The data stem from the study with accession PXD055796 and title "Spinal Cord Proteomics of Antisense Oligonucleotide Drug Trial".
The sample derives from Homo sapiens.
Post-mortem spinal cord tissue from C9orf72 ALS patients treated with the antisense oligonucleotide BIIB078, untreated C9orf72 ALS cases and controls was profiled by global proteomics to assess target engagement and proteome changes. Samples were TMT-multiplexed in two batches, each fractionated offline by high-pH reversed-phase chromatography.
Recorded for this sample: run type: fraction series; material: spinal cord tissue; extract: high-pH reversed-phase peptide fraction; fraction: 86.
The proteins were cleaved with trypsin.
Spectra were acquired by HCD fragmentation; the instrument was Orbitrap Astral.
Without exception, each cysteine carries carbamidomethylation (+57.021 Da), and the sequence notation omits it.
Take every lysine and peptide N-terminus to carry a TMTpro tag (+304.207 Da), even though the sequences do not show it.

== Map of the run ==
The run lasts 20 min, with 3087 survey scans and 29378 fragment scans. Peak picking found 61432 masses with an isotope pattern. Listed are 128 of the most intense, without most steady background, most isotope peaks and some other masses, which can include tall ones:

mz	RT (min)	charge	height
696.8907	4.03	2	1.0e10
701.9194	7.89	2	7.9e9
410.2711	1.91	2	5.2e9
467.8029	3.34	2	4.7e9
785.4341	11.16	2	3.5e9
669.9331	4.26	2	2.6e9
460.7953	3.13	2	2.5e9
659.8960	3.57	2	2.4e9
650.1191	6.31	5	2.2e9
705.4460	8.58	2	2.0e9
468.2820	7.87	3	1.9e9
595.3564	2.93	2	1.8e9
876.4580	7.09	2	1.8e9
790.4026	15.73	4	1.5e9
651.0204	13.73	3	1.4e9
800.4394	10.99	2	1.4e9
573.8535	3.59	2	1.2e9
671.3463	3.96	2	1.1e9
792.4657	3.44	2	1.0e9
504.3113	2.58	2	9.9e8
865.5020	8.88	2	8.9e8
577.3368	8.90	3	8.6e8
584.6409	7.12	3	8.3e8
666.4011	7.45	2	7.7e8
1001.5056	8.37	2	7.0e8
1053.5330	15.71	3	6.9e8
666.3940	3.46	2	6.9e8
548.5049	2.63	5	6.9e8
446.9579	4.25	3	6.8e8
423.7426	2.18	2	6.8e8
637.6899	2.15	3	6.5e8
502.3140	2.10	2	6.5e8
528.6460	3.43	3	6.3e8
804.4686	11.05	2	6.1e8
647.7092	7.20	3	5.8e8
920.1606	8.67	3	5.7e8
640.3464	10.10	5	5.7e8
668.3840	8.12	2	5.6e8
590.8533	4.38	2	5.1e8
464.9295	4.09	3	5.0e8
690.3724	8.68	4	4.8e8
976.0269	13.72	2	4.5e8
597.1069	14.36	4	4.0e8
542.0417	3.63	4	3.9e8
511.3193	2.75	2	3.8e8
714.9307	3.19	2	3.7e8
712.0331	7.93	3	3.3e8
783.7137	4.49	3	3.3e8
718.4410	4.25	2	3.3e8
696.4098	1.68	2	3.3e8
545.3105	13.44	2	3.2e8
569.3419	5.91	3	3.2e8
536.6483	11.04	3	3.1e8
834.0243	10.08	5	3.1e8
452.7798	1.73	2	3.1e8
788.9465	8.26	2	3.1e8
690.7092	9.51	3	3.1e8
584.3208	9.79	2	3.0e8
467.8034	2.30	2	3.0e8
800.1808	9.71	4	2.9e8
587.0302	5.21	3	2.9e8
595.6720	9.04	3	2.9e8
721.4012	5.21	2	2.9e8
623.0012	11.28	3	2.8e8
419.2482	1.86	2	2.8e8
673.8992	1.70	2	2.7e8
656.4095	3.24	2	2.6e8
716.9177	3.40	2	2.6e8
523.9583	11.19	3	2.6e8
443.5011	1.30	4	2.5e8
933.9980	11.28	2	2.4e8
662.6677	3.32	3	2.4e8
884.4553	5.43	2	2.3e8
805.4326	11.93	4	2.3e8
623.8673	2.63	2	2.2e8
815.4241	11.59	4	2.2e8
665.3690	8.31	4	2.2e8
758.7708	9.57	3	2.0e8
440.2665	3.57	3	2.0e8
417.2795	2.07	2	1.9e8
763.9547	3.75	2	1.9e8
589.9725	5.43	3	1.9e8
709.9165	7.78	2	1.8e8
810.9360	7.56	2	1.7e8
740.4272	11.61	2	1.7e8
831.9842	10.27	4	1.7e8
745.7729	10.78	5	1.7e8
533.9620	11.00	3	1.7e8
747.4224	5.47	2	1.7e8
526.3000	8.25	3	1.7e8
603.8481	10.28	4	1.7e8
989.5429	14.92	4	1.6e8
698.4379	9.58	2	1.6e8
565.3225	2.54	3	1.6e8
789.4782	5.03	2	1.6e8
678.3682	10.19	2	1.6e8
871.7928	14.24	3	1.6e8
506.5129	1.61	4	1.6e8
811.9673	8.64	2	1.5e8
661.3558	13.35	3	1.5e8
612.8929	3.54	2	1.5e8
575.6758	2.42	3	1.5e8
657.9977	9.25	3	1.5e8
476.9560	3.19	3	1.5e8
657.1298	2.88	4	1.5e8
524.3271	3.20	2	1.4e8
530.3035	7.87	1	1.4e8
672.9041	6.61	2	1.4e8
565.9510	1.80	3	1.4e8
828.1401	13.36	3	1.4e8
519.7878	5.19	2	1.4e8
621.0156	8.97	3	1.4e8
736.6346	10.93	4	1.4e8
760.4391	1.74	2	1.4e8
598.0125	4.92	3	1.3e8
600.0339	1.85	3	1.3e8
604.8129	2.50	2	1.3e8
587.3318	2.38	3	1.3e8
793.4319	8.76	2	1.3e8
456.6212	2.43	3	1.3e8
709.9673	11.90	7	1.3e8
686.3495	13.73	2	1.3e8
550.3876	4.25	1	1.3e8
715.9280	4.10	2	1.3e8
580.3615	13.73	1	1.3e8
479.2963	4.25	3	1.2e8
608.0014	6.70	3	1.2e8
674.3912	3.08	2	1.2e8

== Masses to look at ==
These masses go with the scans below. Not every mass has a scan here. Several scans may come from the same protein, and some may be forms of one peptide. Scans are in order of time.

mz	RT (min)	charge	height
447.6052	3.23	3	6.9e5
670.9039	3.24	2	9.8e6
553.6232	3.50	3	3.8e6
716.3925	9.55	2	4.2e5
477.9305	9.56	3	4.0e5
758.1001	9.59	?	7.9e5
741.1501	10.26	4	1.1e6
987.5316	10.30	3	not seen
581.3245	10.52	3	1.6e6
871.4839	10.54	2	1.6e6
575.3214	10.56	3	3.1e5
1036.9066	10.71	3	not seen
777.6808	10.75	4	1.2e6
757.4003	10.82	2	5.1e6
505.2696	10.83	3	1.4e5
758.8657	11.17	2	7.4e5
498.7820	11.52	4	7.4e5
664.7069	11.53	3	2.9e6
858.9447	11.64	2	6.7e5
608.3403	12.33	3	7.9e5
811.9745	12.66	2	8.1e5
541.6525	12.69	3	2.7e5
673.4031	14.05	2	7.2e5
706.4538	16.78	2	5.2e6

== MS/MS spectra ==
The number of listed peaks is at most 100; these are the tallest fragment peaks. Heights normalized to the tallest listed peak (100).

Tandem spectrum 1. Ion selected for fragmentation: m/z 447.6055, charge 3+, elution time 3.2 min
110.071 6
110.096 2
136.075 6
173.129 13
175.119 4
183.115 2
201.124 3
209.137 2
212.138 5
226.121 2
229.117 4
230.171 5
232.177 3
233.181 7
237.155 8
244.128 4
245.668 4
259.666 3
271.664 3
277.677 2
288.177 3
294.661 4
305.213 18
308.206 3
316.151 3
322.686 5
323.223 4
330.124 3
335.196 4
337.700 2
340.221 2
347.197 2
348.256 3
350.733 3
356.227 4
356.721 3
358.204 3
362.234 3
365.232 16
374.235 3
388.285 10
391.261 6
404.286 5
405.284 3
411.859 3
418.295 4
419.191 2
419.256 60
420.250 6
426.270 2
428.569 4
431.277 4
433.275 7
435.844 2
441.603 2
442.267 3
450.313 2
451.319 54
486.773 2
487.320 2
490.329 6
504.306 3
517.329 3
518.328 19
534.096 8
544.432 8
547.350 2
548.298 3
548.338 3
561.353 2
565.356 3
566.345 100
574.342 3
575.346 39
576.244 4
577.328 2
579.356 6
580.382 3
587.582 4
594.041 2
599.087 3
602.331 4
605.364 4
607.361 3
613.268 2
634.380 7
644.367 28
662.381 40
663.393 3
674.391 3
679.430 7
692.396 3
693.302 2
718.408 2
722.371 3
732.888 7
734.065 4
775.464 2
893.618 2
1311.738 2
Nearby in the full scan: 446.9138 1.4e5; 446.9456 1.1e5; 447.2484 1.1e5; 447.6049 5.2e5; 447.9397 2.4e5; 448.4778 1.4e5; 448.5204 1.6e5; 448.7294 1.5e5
Assignments: 173.129 (internal-SL-CO), 201.124 (internal-SL), 229.117 (internal-LD), 244.128 (internal-VGS), 305.213 (tag ion), 316.151 (internal-SLD), 340.221 (y(3)++), 391.261 (a(1)), 419.256 (b(1)), 441.603 (precursor-H2O+++), 451.319 (y(1)), 490.329 (a(2)), 518.328 (b(2)), 547.350 (a(3)), 548.338 (y(2)-H2O), 566.345 (y(2)), 575.346 (b(3)), 634.380 (a(4)), 644.367 (b(4)-H2O), 662.381 (b(4)), 679.430 (y(3)), 775.464 (b(5))
Best match: NVGSLDK
Conf.: firm, 98%
Protein: Iron-sulfur cluster assembly enzyme ISCU (ISCU, Q9H1K1)

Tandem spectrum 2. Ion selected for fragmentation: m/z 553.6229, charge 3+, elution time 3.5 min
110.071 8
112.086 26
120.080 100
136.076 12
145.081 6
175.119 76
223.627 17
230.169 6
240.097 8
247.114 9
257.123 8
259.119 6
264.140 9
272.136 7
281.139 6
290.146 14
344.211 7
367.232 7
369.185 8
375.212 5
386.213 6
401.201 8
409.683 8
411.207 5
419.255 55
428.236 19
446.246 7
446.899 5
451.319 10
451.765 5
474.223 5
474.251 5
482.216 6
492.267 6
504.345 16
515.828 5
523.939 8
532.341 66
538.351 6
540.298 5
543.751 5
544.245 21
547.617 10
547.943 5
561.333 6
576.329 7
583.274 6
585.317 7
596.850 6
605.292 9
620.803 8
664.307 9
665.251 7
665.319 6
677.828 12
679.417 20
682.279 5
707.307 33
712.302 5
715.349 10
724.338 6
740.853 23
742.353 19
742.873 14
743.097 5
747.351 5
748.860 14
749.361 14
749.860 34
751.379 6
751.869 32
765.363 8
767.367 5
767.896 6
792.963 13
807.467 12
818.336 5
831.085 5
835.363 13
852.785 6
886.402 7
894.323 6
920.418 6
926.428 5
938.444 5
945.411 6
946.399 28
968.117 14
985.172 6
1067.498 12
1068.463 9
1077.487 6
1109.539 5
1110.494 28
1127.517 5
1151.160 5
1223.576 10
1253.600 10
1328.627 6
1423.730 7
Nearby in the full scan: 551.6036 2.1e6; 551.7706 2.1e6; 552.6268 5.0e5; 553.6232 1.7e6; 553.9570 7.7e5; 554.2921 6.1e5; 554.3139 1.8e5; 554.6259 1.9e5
Assignments: 112.086 (imm(R-NH3)), 120.080 (imm(F)), 136.076 (imm(Y)), 175.119 (y(1)), 223.627 (y(3)++), 257.123 (internal-QQ), 272.136 (y(2)-H2O), 281.139 (y(4)++), 290.146 (y(2)), 419.255 (b(1)), 428.236 (y(3)-H2O), 446.246 (y(3)), 482.216 (y(7)-NH3++), 504.345 (a(2)), 532.341 (b(2)), 544.245 (y(4)-NH3), 547.617 (precursor-H2O+++), 547.943 (precursor-NH3+++), 620.803 (y(9)++), 679.417 (b(3)), 707.307 (y(5)-NH3), 724.338 (y(5)), 742.873 (b(9)++), 807.467 (b(4)), 835.363 (y(6)-NH3), 1110.494 (y(8)-NH3), 1127.517 (y(8)), 1223.576 (y(9)-NH3)
Best match: NLFQQYDRDR
Conf.: firm, 99%
Protein: Peflin (PEF1, Q9UBV8)

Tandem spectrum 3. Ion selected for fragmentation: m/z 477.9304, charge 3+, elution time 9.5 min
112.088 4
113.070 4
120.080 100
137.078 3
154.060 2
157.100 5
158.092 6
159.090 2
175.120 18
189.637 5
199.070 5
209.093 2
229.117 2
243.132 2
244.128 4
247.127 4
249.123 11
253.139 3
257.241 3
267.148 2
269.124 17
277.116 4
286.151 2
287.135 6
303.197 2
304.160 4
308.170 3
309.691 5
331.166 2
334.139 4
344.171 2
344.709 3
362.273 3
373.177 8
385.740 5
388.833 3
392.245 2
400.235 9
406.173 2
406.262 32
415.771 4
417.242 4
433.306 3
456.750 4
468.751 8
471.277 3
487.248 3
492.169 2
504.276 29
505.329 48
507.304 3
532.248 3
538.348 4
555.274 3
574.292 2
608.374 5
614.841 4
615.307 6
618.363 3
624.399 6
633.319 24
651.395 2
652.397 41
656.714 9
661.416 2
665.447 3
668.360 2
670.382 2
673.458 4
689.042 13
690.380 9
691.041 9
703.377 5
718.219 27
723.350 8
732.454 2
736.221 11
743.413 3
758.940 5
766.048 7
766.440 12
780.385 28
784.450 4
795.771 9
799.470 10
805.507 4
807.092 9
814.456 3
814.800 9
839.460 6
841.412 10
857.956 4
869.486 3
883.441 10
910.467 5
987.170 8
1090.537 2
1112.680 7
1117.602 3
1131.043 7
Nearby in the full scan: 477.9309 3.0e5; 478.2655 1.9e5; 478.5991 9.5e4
Assignments: 112.088 (imm(R-NH3)), 120.080 (imm(F)), 158.092 (y(1)-NH3), 175.120 (y(1)), 243.132 (internal-LE), 244.128 (y(4)-NH3++), 249.123 (internal-FE-CO), 277.116 (internal-FE), 286.151 (y(2)-H2O), 287.135 (y(2)-NH3), 304.160 (y(2)), 406.262 (b(1)), 417.242 (y(3)), 487.248 (y(4)-NH3), 504.276 (y(4)), 505.329 (b(2)), 615.307 (y(5)-H2O), 624.399 (a(3)), 633.319 (y(5)), 652.397 (b(3)), 780.385 (y(6)), 799.470 (b(4))
Best match: TVFFESLER
Conf.: firm, 99%
Protein: Ubiquitin-like modifier-activating enzyme 6 (UBA6, A0AVT1)

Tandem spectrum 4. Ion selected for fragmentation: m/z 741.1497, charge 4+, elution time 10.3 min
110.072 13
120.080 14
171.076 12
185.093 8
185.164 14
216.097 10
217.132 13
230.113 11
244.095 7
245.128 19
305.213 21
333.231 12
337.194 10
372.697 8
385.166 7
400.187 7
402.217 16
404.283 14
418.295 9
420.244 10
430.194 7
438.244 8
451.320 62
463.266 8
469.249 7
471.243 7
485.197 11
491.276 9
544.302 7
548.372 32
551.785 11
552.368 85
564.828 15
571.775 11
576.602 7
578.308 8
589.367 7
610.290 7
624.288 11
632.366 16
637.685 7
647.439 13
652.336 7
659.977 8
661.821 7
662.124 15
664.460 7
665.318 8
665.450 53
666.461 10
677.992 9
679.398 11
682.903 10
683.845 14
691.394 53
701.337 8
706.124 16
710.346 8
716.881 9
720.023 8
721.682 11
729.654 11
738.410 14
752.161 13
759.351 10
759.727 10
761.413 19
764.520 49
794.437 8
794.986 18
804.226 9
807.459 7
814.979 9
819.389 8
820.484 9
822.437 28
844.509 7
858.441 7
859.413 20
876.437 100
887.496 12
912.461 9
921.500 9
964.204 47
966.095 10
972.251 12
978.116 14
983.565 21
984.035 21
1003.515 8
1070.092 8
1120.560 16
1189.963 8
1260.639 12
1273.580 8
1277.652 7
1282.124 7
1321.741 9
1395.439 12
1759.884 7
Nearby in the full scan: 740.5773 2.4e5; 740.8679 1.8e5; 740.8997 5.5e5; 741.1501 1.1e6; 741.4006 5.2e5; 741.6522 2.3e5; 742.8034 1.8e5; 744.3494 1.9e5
Assignments: 120.080 (imm(F)), 305.213 (tag ion), 333.231 (y(3)++), 404.283 (b(1)), 451.320 (y(1)), 552.368 (y(2)), 632.366 (b(3)), 647.439 (y(3)-H2O), 665.450 (y(3)), 761.413 (b(4)), 764.520 (y(4)), 859.413 (b(5)-NH3), 876.437 (b(5)), 1120.560 (b(7)), 1321.741 (y(10)-NH3)
Best match: VNNEDPFRSATSSSVSN[Deamidated]VVITK selected as M+1
Conf.: good, 90%
Protein: Epidermal growth factor receptor substrate 15 (EPS15, P42566)

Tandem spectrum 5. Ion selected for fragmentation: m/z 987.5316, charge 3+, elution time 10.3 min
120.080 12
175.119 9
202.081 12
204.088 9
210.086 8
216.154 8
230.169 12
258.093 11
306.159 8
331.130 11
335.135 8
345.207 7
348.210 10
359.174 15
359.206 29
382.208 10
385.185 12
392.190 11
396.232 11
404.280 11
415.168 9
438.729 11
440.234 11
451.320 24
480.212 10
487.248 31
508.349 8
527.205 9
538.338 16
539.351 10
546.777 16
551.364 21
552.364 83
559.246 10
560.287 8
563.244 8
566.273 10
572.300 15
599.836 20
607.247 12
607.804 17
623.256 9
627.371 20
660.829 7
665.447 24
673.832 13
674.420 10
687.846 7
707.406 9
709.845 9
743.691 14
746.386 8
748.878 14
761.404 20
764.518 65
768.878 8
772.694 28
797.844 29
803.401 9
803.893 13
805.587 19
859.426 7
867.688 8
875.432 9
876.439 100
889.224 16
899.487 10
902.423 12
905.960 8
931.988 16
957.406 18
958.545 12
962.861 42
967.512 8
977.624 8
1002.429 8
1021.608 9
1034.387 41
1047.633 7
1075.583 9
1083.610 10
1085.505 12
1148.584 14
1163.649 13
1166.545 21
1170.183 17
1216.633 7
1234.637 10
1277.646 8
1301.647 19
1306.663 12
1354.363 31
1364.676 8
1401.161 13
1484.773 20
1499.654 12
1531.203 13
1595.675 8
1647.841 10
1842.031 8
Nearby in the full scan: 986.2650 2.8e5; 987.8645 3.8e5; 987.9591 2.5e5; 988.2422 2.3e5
Assignments: 120.080 (imm(F)), 392.190 (internal-FR[Deamidated]S), 404.280 (b(1)), 451.320 (y(1)), 552.364 (y(2)), 665.447 (y(3)), 673.832 (b(9)-H2O++), 709.845 (b(10)-NH3++), 761.404 (b(4)), 764.518 (y(4)), 768.878 (b(11)++), 803.401 (b(12)-H2O++), 803.893 (b(12)-NH3++), 859.426 (b(5)-NH3), 876.439 (b(5)), 977.624 (y(6)), 1047.633 (y(7)-NH3), 1148.584 (b(19)++), 1277.646 (b(8)), 1364.676 (b(9))
Best match: VNNEDPFR[Deamidated]SATSSSVSNVVITK
Conf.: good, 90%
Protein: Epidermal growth factor receptor substrate 15 (EPS15, P42566)

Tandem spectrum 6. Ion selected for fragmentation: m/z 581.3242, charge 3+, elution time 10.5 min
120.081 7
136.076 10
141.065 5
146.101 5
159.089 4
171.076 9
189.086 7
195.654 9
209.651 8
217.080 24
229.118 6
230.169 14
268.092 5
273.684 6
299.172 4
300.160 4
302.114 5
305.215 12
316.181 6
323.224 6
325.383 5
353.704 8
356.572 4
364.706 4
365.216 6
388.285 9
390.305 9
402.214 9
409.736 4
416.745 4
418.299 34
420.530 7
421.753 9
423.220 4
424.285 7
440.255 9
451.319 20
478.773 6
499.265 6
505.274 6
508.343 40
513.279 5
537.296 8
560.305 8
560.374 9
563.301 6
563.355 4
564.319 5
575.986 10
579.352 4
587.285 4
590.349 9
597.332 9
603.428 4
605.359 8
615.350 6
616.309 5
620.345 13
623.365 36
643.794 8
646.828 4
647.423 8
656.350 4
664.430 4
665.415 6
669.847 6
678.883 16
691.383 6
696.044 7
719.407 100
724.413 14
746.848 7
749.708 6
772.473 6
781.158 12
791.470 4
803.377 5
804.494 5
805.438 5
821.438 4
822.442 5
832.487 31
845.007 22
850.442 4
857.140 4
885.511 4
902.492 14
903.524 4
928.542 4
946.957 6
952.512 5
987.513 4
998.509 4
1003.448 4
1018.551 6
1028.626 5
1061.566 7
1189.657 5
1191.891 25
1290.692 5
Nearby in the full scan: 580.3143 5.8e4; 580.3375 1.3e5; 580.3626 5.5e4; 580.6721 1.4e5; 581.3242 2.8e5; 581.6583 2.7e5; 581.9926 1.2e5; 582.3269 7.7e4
Assignments: 159.089 (imm(W)), 305.215 (tag ion), 353.704 (y(4)-H2O++), 390.305 (a(1)), 418.299 (b(1)), 451.319 (y(1)), 508.343 (y(2)), 605.359 (y(3)-H2O), 623.365 (y(3)), 719.407 (b(3)), 724.413 (y(4)), 804.494 (a(4)), 821.438 (y(5)-H2O), 832.487 (b(4)), 885.511 (b(5)-H2O), 903.524 (b(5)), 1018.551 (b(6))
Best match: IWDLADTDGK
Conf.: firm, 99%
Protein: Epidermal growth factor receptor substrate 15 (EPS15, P42566)

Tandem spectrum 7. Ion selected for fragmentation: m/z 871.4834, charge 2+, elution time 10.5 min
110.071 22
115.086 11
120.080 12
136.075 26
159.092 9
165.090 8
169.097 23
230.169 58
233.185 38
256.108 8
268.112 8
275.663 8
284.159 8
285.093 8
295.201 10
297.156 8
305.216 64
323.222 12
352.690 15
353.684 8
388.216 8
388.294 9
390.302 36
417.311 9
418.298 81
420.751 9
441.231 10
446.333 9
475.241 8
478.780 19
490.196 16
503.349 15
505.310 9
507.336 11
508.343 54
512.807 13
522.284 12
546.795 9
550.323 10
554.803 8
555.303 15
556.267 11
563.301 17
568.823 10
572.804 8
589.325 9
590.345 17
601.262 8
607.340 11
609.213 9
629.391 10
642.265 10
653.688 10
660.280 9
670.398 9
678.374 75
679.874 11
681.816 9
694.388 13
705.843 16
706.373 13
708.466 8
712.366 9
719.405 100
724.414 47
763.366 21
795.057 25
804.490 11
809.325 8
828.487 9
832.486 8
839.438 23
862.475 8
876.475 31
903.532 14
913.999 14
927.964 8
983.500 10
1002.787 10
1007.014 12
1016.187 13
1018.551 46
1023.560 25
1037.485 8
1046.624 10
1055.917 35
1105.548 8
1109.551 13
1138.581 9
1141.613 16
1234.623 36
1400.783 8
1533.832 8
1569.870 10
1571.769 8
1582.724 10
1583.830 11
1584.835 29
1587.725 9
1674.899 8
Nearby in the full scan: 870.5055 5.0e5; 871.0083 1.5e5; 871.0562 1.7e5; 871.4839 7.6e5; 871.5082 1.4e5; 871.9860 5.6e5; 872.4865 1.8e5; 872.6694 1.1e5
Same neutral mass as scan 6, in a different charge state and at about the same time. Shared peaks include that scan's b(1), b(3), b(4), b(5), b(6), y(2) and y(4).
Assignments: 159.092 (imm(W)), 390.302 (a(1)), 418.298 (b(1)), 508.343 (y(2)), 719.405 (b(3)), 724.414 (y(4)), 804.490 (a(4)), 832.486 (b(4)), 839.438 (y(5)), 862.475 (precursor-H2O++), 903.532 (b(5)), 1018.551 (b(6)), 1023.560 (y(7)), 1138.581 (y(8)), 1234.623 (b(8))
Best match: IWDLADTDGK
Conf.: firm, 99%
Protein: Epidermal growth factor receptor substrate 15 (EPS15, P42566)

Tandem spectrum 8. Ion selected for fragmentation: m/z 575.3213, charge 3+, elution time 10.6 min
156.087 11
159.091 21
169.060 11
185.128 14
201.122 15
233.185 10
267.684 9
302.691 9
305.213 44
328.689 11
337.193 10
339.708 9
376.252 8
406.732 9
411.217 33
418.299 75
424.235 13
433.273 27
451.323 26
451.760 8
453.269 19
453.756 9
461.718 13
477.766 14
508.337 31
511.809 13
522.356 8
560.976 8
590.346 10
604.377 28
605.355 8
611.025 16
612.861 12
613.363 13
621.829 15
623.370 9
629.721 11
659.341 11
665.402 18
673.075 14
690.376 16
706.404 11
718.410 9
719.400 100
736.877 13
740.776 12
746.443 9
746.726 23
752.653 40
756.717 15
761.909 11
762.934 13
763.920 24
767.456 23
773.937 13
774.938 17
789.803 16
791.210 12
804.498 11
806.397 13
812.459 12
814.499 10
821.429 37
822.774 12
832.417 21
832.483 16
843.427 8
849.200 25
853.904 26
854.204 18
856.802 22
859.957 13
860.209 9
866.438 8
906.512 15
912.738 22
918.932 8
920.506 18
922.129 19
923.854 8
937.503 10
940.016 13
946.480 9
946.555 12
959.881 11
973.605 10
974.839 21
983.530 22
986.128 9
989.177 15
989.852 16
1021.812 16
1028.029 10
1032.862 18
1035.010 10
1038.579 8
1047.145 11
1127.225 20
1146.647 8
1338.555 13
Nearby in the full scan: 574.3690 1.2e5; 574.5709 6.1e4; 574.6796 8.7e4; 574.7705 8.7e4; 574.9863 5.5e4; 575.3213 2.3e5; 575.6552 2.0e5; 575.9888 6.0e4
Compared with scan 6, the neutral mass is about 18.01 Da lighter. Shared peaks include that scan's b(1), b(3), b(4), y(1), y(2) and y(3). Moved by the same mass: scan 6's y(4) to 706.404.
Assignments: 159.091 (imm(W)), 305.213 (tag ion), 411.217 (y(5)++), 418.299 (b(1)), 451.323 (y(1)), 508.337 (y(2)), 604.377 (b(2)), 605.355 (y(3)-H2O), 623.370 (y(3)), 706.404 (y(4)), 719.400 (b(3)), 821.429 (y(5)), 832.483 (b(4))
Best match: IWDLADT[Dehydrated]DGK
Conf.: tentative, 55%
Runners-up: IWDLADTD[Dehydrated]GK (speculative, 15%); IWDLAD[Dehydrated]TDGK (speculative, 15%)
The site of the modification is ambiguous.
Protein: Epidermal growth factor receptor substrate 15 (EPS15, P42566)

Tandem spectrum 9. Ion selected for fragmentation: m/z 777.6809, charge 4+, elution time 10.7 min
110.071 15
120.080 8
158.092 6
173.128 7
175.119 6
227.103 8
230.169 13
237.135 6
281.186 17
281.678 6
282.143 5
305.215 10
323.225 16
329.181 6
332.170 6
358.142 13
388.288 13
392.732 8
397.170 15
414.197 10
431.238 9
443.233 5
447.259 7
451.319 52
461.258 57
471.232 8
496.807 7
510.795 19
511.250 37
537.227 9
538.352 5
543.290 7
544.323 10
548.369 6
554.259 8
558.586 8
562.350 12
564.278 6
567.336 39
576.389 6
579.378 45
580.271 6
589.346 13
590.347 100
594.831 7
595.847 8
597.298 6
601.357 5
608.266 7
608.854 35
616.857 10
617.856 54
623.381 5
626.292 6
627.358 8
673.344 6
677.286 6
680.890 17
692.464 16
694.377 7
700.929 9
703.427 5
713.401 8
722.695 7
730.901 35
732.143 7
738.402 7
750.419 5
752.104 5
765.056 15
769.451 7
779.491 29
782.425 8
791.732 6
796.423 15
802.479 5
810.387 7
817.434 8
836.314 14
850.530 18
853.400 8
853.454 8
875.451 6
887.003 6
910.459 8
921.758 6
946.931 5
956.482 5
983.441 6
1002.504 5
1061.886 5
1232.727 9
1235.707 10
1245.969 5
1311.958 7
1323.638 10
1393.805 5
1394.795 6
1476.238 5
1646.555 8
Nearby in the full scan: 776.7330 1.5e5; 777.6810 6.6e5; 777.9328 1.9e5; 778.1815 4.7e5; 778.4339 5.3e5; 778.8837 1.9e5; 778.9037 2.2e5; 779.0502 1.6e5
Assignments: 110.071 (imm(H)), 227.103 (internal-PE), 237.135 (internal-HV), 281.678 (y(2)-NH3++), 282.143 (internal-PPS), 305.215 (tag ion), 329.181 (internal-SLQ), 332.170 (internal-PPH), 358.142 (internal-PEM), 397.170 (internal-PPSD), 431.238 (internal-PPHV), 451.319 (y(1)), 461.258 (b(6)++), 510.795 (b(7)++), 544.323 (internal-PPHVL), 562.350 (a(3)), 567.336 (b(8)++), 579.378 (y(2)), 590.347 (b(3)), 595.847 (y(8)-H2O++), 608.854 (b(9)-H2O++), 617.856 (b(9)++), 692.464 (y(3)), 730.901 (b(11)++), 779.491 (y(4)), 796.423 (b(12)++), 850.530 (y(5))
Best match: GIDPPHVLTPEMIPPSDRASLQK selected as M+1
Conf.: good, 90%
Protein: Epidermal growth factor receptor substrate 15 (EPS15, P42566)

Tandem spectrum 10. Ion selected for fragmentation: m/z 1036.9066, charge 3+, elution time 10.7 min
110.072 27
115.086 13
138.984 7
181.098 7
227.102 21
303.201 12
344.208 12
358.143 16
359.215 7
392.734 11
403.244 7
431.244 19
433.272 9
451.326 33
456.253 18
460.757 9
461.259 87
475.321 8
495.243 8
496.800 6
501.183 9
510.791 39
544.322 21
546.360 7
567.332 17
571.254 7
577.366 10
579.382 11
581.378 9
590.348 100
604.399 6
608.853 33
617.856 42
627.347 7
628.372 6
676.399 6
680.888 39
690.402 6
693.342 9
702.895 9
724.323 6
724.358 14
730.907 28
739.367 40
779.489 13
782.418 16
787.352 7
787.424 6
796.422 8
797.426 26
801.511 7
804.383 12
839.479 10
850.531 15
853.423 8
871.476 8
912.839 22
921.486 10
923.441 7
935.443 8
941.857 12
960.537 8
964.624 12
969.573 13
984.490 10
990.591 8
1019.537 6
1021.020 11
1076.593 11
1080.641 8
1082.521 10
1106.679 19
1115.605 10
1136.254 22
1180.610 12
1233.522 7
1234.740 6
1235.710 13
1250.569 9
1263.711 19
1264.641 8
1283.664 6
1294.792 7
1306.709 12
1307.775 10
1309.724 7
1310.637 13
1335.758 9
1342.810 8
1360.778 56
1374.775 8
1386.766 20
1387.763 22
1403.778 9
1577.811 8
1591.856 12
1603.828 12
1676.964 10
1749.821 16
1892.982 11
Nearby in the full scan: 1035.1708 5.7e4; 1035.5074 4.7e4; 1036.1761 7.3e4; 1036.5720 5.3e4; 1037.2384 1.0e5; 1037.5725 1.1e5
Assignments: 110.072 (imm(H)), 358.143 (internal-PEM), 451.326 (y(1)), 461.259 (b(6)++), 475.321 (b(2)), 510.791 (b(7)++), 544.322 (internal-PPHVL), 567.332 (b(8)++), 590.348 (b(3)), 608.853 (b(9)-H2O++), 617.856 (b(9)++), 730.907 (b(11)++), 787.424 (b(12)-H2O++), 796.422 (b(12)++), 990.591 (y(6)-NH3), 1306.709 (y(9)), 1386.766 (y(10)-NH3), 1387.763 (y(10)-NH3 M+1), 1403.778 (y(10)), 1591.856 (b(12))
Best match: GIDPPHVLTPEMIPPSDRASLQ[Deamidated]K selected as M+1
Conf.: good, 85%
Protein: Epidermal growth factor receptor substrate 15 (EPS15, P42566)

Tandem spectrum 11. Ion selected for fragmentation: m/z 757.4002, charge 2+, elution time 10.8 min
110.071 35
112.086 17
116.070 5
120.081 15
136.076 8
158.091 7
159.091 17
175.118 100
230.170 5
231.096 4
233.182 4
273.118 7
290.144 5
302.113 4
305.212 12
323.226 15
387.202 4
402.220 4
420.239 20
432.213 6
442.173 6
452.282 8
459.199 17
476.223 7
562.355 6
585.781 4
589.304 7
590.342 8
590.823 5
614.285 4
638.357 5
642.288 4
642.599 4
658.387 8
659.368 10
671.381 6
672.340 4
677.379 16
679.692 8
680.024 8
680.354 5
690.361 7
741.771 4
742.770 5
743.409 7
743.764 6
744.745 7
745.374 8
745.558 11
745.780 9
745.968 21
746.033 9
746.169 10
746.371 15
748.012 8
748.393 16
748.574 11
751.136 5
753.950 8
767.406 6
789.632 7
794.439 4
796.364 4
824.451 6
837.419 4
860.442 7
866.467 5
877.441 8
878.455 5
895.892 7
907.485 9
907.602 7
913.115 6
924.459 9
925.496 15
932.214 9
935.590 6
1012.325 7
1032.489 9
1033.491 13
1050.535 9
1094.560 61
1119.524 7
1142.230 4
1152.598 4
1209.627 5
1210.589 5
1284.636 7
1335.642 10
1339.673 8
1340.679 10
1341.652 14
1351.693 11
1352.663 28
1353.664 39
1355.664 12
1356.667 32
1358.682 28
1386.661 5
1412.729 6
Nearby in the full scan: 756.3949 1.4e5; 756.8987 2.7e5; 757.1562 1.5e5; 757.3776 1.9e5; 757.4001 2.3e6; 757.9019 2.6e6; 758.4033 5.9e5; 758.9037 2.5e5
Assignments: 112.086 (imm(R-NH3)), 120.081 (imm(F)), 158.091 (y(1)-NH3), 159.091 (imm(W)), 175.118 (y(1)), 273.118 (y(2)-NH3), 290.144 (y(2)), 305.212 (tag ion), 420.239 (b(1)), 459.199 (y(3)-NH3), 476.223 (y(3)), 562.355 (a(3)), 589.304 (y(4)), 590.342 (b(3)), 659.368 (b(4)-H2O), 672.340 (y(5)-H2O), 677.379 (b(4)), 690.361 (y(5)), 748.393 (precursor-H2O++), 824.451 (b(5)), 837.419 (y(6)), 907.485 (b(6)-H2O), 924.459 (y(7)), 925.496 (b(6)), 1094.560 (y(9)), 1339.673 (b(9)), 1340.679 (b(9) M+1)
Best match: N[Deamidated]GISFTIWDR
Conf.: firm, 99%
Protein: Ubiquitin-like modifier-activating enzyme 6 (UBA6, A0AVT1)

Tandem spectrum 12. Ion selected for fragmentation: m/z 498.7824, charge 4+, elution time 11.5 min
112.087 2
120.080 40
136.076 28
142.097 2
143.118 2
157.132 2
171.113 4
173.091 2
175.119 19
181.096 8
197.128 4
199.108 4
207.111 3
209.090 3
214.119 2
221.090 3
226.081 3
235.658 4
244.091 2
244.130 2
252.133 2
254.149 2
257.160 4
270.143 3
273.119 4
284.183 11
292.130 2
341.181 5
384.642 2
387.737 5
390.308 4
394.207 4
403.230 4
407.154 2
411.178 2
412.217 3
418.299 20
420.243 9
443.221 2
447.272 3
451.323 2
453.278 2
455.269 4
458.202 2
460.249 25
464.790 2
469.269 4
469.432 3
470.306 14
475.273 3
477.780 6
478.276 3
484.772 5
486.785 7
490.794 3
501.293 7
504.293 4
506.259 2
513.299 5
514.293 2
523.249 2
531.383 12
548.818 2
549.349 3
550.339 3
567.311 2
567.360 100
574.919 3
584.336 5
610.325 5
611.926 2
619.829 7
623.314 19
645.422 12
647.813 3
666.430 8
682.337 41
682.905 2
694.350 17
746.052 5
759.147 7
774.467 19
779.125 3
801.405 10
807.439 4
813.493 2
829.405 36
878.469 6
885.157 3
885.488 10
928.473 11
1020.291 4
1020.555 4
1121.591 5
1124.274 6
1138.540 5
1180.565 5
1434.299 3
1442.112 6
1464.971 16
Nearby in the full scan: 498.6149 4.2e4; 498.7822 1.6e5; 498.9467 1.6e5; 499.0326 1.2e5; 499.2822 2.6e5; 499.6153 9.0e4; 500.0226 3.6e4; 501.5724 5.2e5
Assignments: 112.087 (imm(R-NH3)), 136.076 (imm(Y)), 175.119 (y(1)), 214.119 (internal-AAA), 244.130 (internal-TAA), 252.133 (internal-PTA-H2O), 270.143 (internal-PTA), 273.119 (y(2)-NH3), 292.130 (internal-AYG), 341.181 (internal-PTAA), 390.308 (a(1)), 403.230 (y(3)), 412.217 (internal-PTAAA), 418.299 (b(1)), 443.221 (y(4)-NH3), 460.249 (y(4)), 531.383 (b(2)), 623.314 (y(5)), 645.422 (b(3)), 694.350 (y(6)), 774.467 (b(4)), 807.439 (y(7)), 878.469 (y(8)), 1020.555 (y(10)), 1121.591 (y(11))
Best match: IINEPTAAAIAYGLDR
Conf.: firm, 99%
Protein: Heat shock 70 kDa protein 1A (HSPA1A, P0DMV8) (or a close relative)

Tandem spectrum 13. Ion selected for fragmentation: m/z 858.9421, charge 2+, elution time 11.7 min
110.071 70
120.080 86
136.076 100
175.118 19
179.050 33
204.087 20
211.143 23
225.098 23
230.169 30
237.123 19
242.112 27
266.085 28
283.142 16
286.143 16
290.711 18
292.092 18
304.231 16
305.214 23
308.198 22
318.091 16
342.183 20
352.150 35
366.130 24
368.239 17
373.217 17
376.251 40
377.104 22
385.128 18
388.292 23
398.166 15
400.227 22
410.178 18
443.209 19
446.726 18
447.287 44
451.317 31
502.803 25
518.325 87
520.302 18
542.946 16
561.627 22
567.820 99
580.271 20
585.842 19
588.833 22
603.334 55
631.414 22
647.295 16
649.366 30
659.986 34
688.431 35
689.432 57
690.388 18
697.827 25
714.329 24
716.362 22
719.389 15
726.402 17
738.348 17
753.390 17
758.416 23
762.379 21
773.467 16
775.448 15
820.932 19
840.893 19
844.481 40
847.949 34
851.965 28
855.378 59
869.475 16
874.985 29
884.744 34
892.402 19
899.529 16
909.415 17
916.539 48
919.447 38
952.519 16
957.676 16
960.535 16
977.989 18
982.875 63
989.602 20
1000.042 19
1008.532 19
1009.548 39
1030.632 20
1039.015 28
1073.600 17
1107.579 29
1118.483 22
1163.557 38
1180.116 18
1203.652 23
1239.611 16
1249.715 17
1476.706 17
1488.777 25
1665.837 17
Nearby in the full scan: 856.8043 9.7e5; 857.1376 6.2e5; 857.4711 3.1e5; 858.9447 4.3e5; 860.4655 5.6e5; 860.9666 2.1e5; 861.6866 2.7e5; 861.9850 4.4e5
Assignments: 136.076 (imm(Y)), 179.050 (y(1)), 266.085 (y(2)), 305.214 (tag ion), 376.251 (b(1)), 447.287 (b(2)), 518.325 (b(3)), 631.414 (b(4)), 688.431 (b(5)), 916.539 (b(7))
Best match: AAAIGIDLGTTYSC
Conf.: firm, 99%
Protein: Heat shock 70 kDa protein 1A (HSPA1A, P0DMV8)

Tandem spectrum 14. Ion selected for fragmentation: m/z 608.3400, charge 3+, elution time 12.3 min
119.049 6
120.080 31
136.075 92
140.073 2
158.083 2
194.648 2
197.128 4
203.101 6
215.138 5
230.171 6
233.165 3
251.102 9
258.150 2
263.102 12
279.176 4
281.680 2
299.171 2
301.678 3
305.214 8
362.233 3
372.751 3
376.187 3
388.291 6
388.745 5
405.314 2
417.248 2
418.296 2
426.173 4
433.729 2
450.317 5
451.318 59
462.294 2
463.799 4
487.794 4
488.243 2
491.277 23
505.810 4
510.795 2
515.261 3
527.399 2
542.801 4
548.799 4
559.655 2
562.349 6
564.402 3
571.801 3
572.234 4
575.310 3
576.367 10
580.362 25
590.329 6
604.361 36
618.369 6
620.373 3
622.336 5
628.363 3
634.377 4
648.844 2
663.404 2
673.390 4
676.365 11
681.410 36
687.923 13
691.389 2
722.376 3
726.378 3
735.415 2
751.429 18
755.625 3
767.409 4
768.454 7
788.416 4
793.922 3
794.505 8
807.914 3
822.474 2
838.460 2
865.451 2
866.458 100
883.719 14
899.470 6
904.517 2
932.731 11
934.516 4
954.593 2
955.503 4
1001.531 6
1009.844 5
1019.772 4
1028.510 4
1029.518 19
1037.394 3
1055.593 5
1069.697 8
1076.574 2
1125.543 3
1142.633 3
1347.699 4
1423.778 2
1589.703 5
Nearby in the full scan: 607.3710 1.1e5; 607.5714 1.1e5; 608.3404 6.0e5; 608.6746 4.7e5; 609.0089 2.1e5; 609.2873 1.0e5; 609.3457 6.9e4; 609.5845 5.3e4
Assignments: 120.080 (imm(F)), 136.075 (imm(Y)), 197.128 (internal-LT-H2O), 215.138 (internal-LT), 263.102 (internal-FD), 281.680 (y(2)-H2O++), 305.214 (tag ion), 362.233 (b(1)), 376.187 (internal-LFD), 388.745 (y(4)-H2O++), 451.318 (y(1)), 491.277 (b(2)), 562.349 (y(2)-H2O), 576.367 (a(3)), 580.362 (y(2)), 604.361 (b(3)), 663.404 (y(3)-H2O), 681.410 (y(3)), 751.429 (b(4)), 838.460 (a(5)), 866.458 (b(5)), 1029.518 (b(6))
Best match: GELFDYLTEK
Conf.: firm, 99%
Protein: Phosphorylase b kinase gamma catalytic chain, skeletal muscle/heart isoform (PHKG1, Q16816) (or a close relative)

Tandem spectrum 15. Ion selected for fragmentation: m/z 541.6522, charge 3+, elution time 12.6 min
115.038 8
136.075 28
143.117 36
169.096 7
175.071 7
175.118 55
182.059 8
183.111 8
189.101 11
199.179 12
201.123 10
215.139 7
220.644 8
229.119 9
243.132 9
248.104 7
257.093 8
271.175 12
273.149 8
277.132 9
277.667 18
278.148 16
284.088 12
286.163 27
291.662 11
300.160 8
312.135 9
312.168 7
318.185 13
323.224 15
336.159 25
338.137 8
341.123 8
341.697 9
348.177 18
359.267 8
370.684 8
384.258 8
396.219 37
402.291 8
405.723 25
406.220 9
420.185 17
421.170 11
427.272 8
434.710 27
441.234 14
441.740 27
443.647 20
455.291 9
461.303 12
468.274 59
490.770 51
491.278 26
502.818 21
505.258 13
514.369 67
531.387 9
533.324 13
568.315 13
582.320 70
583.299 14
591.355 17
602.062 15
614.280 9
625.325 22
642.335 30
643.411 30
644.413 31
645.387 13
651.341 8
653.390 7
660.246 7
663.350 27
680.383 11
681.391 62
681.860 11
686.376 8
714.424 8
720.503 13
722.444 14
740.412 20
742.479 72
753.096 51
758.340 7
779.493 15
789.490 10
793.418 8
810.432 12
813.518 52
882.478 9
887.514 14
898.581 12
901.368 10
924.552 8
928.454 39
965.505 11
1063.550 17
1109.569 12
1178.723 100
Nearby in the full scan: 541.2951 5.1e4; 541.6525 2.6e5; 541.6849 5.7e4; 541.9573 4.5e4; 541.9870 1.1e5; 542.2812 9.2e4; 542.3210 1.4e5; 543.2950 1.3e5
Assignments: 136.075 (imm(Y)), 175.118 (y(1)), 271.175 (y(2)-NH3), 384.258 (y(3)-NH3), 468.274 (b(1)), 514.369 (y(4)), 582.320 (b(2)), 643.411 (y(5)), 653.390 (a(3)), 681.391 (b(3)), 742.479 (y(6)), 810.432 (b(4)), 813.518 (y(7)), 924.552 (y(8)-H2O), 1109.569 (b(7))
Best match: YNVEAVELLIR
Conf.: firm, 99%
Protein: CCR4-NOT transcription complex subunit 1 (CNOT1, A5YKK6)

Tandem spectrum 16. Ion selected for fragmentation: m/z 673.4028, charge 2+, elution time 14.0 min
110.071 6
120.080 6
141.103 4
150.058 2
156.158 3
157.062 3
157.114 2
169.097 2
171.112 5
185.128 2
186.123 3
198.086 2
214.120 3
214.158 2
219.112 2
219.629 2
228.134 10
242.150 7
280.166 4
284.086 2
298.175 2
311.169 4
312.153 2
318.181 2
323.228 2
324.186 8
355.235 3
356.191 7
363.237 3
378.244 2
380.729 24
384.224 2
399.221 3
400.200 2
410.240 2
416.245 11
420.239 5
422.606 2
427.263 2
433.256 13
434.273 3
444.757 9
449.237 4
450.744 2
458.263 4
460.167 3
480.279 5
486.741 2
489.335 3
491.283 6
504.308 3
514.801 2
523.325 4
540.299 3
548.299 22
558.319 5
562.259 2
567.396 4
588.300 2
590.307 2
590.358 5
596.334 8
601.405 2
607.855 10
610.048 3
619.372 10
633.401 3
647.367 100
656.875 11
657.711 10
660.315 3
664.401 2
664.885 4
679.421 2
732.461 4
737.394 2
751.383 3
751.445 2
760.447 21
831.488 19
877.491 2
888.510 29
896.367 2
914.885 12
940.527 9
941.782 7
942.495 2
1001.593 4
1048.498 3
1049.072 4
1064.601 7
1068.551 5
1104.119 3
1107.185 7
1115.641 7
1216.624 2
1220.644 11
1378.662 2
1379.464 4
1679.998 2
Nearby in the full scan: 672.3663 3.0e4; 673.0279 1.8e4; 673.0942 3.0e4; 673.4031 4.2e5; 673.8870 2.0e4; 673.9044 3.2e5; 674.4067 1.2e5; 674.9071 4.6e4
Assignments: 228.134 (internal-AGV), 242.150 (internal-IAG), 355.235 (internal-IAGL), 356.191 (internal-AGLN), 384.224 (internal-GLNV), 420.239 (b(1)), 491.283 (b(2)), 548.299 (b(3)), 619.372 (a(4)), 647.367 (b(4)), 664.401 (precursor-H2O++), 664.885 (precursor-NH3++), 732.461 (a(5)), 760.447 (b(5)), 831.488 (b(6)), 888.510 (b(7)), 1001.593 (b(8)), 1115.641 (b(9))
Best match: DAGVIAGLNVL
Conf.: firm, 99%
Protein: Heat shock 70 kDa protein 1A (HSPA1A, P0DMV8) (or a close relative)

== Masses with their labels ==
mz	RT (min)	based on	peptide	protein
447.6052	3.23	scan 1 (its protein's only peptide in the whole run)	NVGSLDK	ISCU (rests on one peptide)
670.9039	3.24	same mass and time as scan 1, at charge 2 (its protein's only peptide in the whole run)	NVGSLDK	ISCU (rests on one peptide)
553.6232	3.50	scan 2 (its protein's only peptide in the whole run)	NLFQQYDRDR	PEF1 (rests on one peptide)
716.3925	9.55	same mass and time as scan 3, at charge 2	TVFFESLER	UBA6
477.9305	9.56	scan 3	TVFFESLER	UBA6
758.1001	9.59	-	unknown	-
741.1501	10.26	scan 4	VNNEDPFRSATSSSVSN[Deamidated]VVITK selected as M+1	EPS15
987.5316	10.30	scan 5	VNNEDPFR[Deamidated]SATSSSVSNVVITK	EPS15
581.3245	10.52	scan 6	IWDLADTDGK	EPS15
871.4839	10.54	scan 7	IWDLADTDGK	EPS15
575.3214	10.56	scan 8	IWDLADT[Dehydrated]DGK (site uncertain)	EPS15
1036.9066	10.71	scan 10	GIDPPHVLTPEMIPPSDRASLQ[Deamidated]K selected as M+1	EPS15
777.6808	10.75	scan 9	GIDPPHVLTPEMIPPSDRASLQK selected as M+1	EPS15
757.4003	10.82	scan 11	N[Deamidated]GISFTIWDR	UBA6
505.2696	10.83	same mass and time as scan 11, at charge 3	N[Deamidated]GISFTIWDR	UBA6
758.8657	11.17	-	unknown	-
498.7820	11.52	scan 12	IINEPTAAAIAYGLDR	HSPA1A (or a close relative)
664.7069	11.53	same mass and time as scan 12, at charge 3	IINEPTAAAIAYGLDR	HSPA1A (or a close relative)
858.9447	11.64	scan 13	AAAIGIDLGTTYSC	HSPA1A
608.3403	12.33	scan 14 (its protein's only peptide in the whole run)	GELFDYLTEK	PHKG1 (or a close relative) (rests on one peptide)
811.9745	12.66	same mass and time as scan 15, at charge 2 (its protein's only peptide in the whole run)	YNVEAVELLIR	CNOT1 (rests on one peptide)
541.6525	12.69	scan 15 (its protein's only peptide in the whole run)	YNVEAVELLIR	CNOT1 (rests on one peptide)
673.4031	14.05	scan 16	DAGVIAGLNVL	HSPA1A (or a close relative)
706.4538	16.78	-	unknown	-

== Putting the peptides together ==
- Scans 3 and 11: 2 peptides of Ubiquitin-like modifier-activating enzyme 6 (UBA6, A0AVT1). These scans cover residues 296-304 and 948-957 of its 1052 residues.
- Scans 4, 5, 6, 7, 8, 9 and 10: 3 peptides of Epidermal growth factor receptor substrate 15 (EPS15, P42566). These scans cover residues 56-65, 296-318 and 733-754 of its 896 residues.
- Scans 12, 13 and 16: 3 peptides of Heat shock 70 kDa protein 1A (HSPA1A, P0DMV8). These scans cover residues 4-17, 160-170 and 172-187 of its 641 residues. 2 of the peptides could also come from a close relative.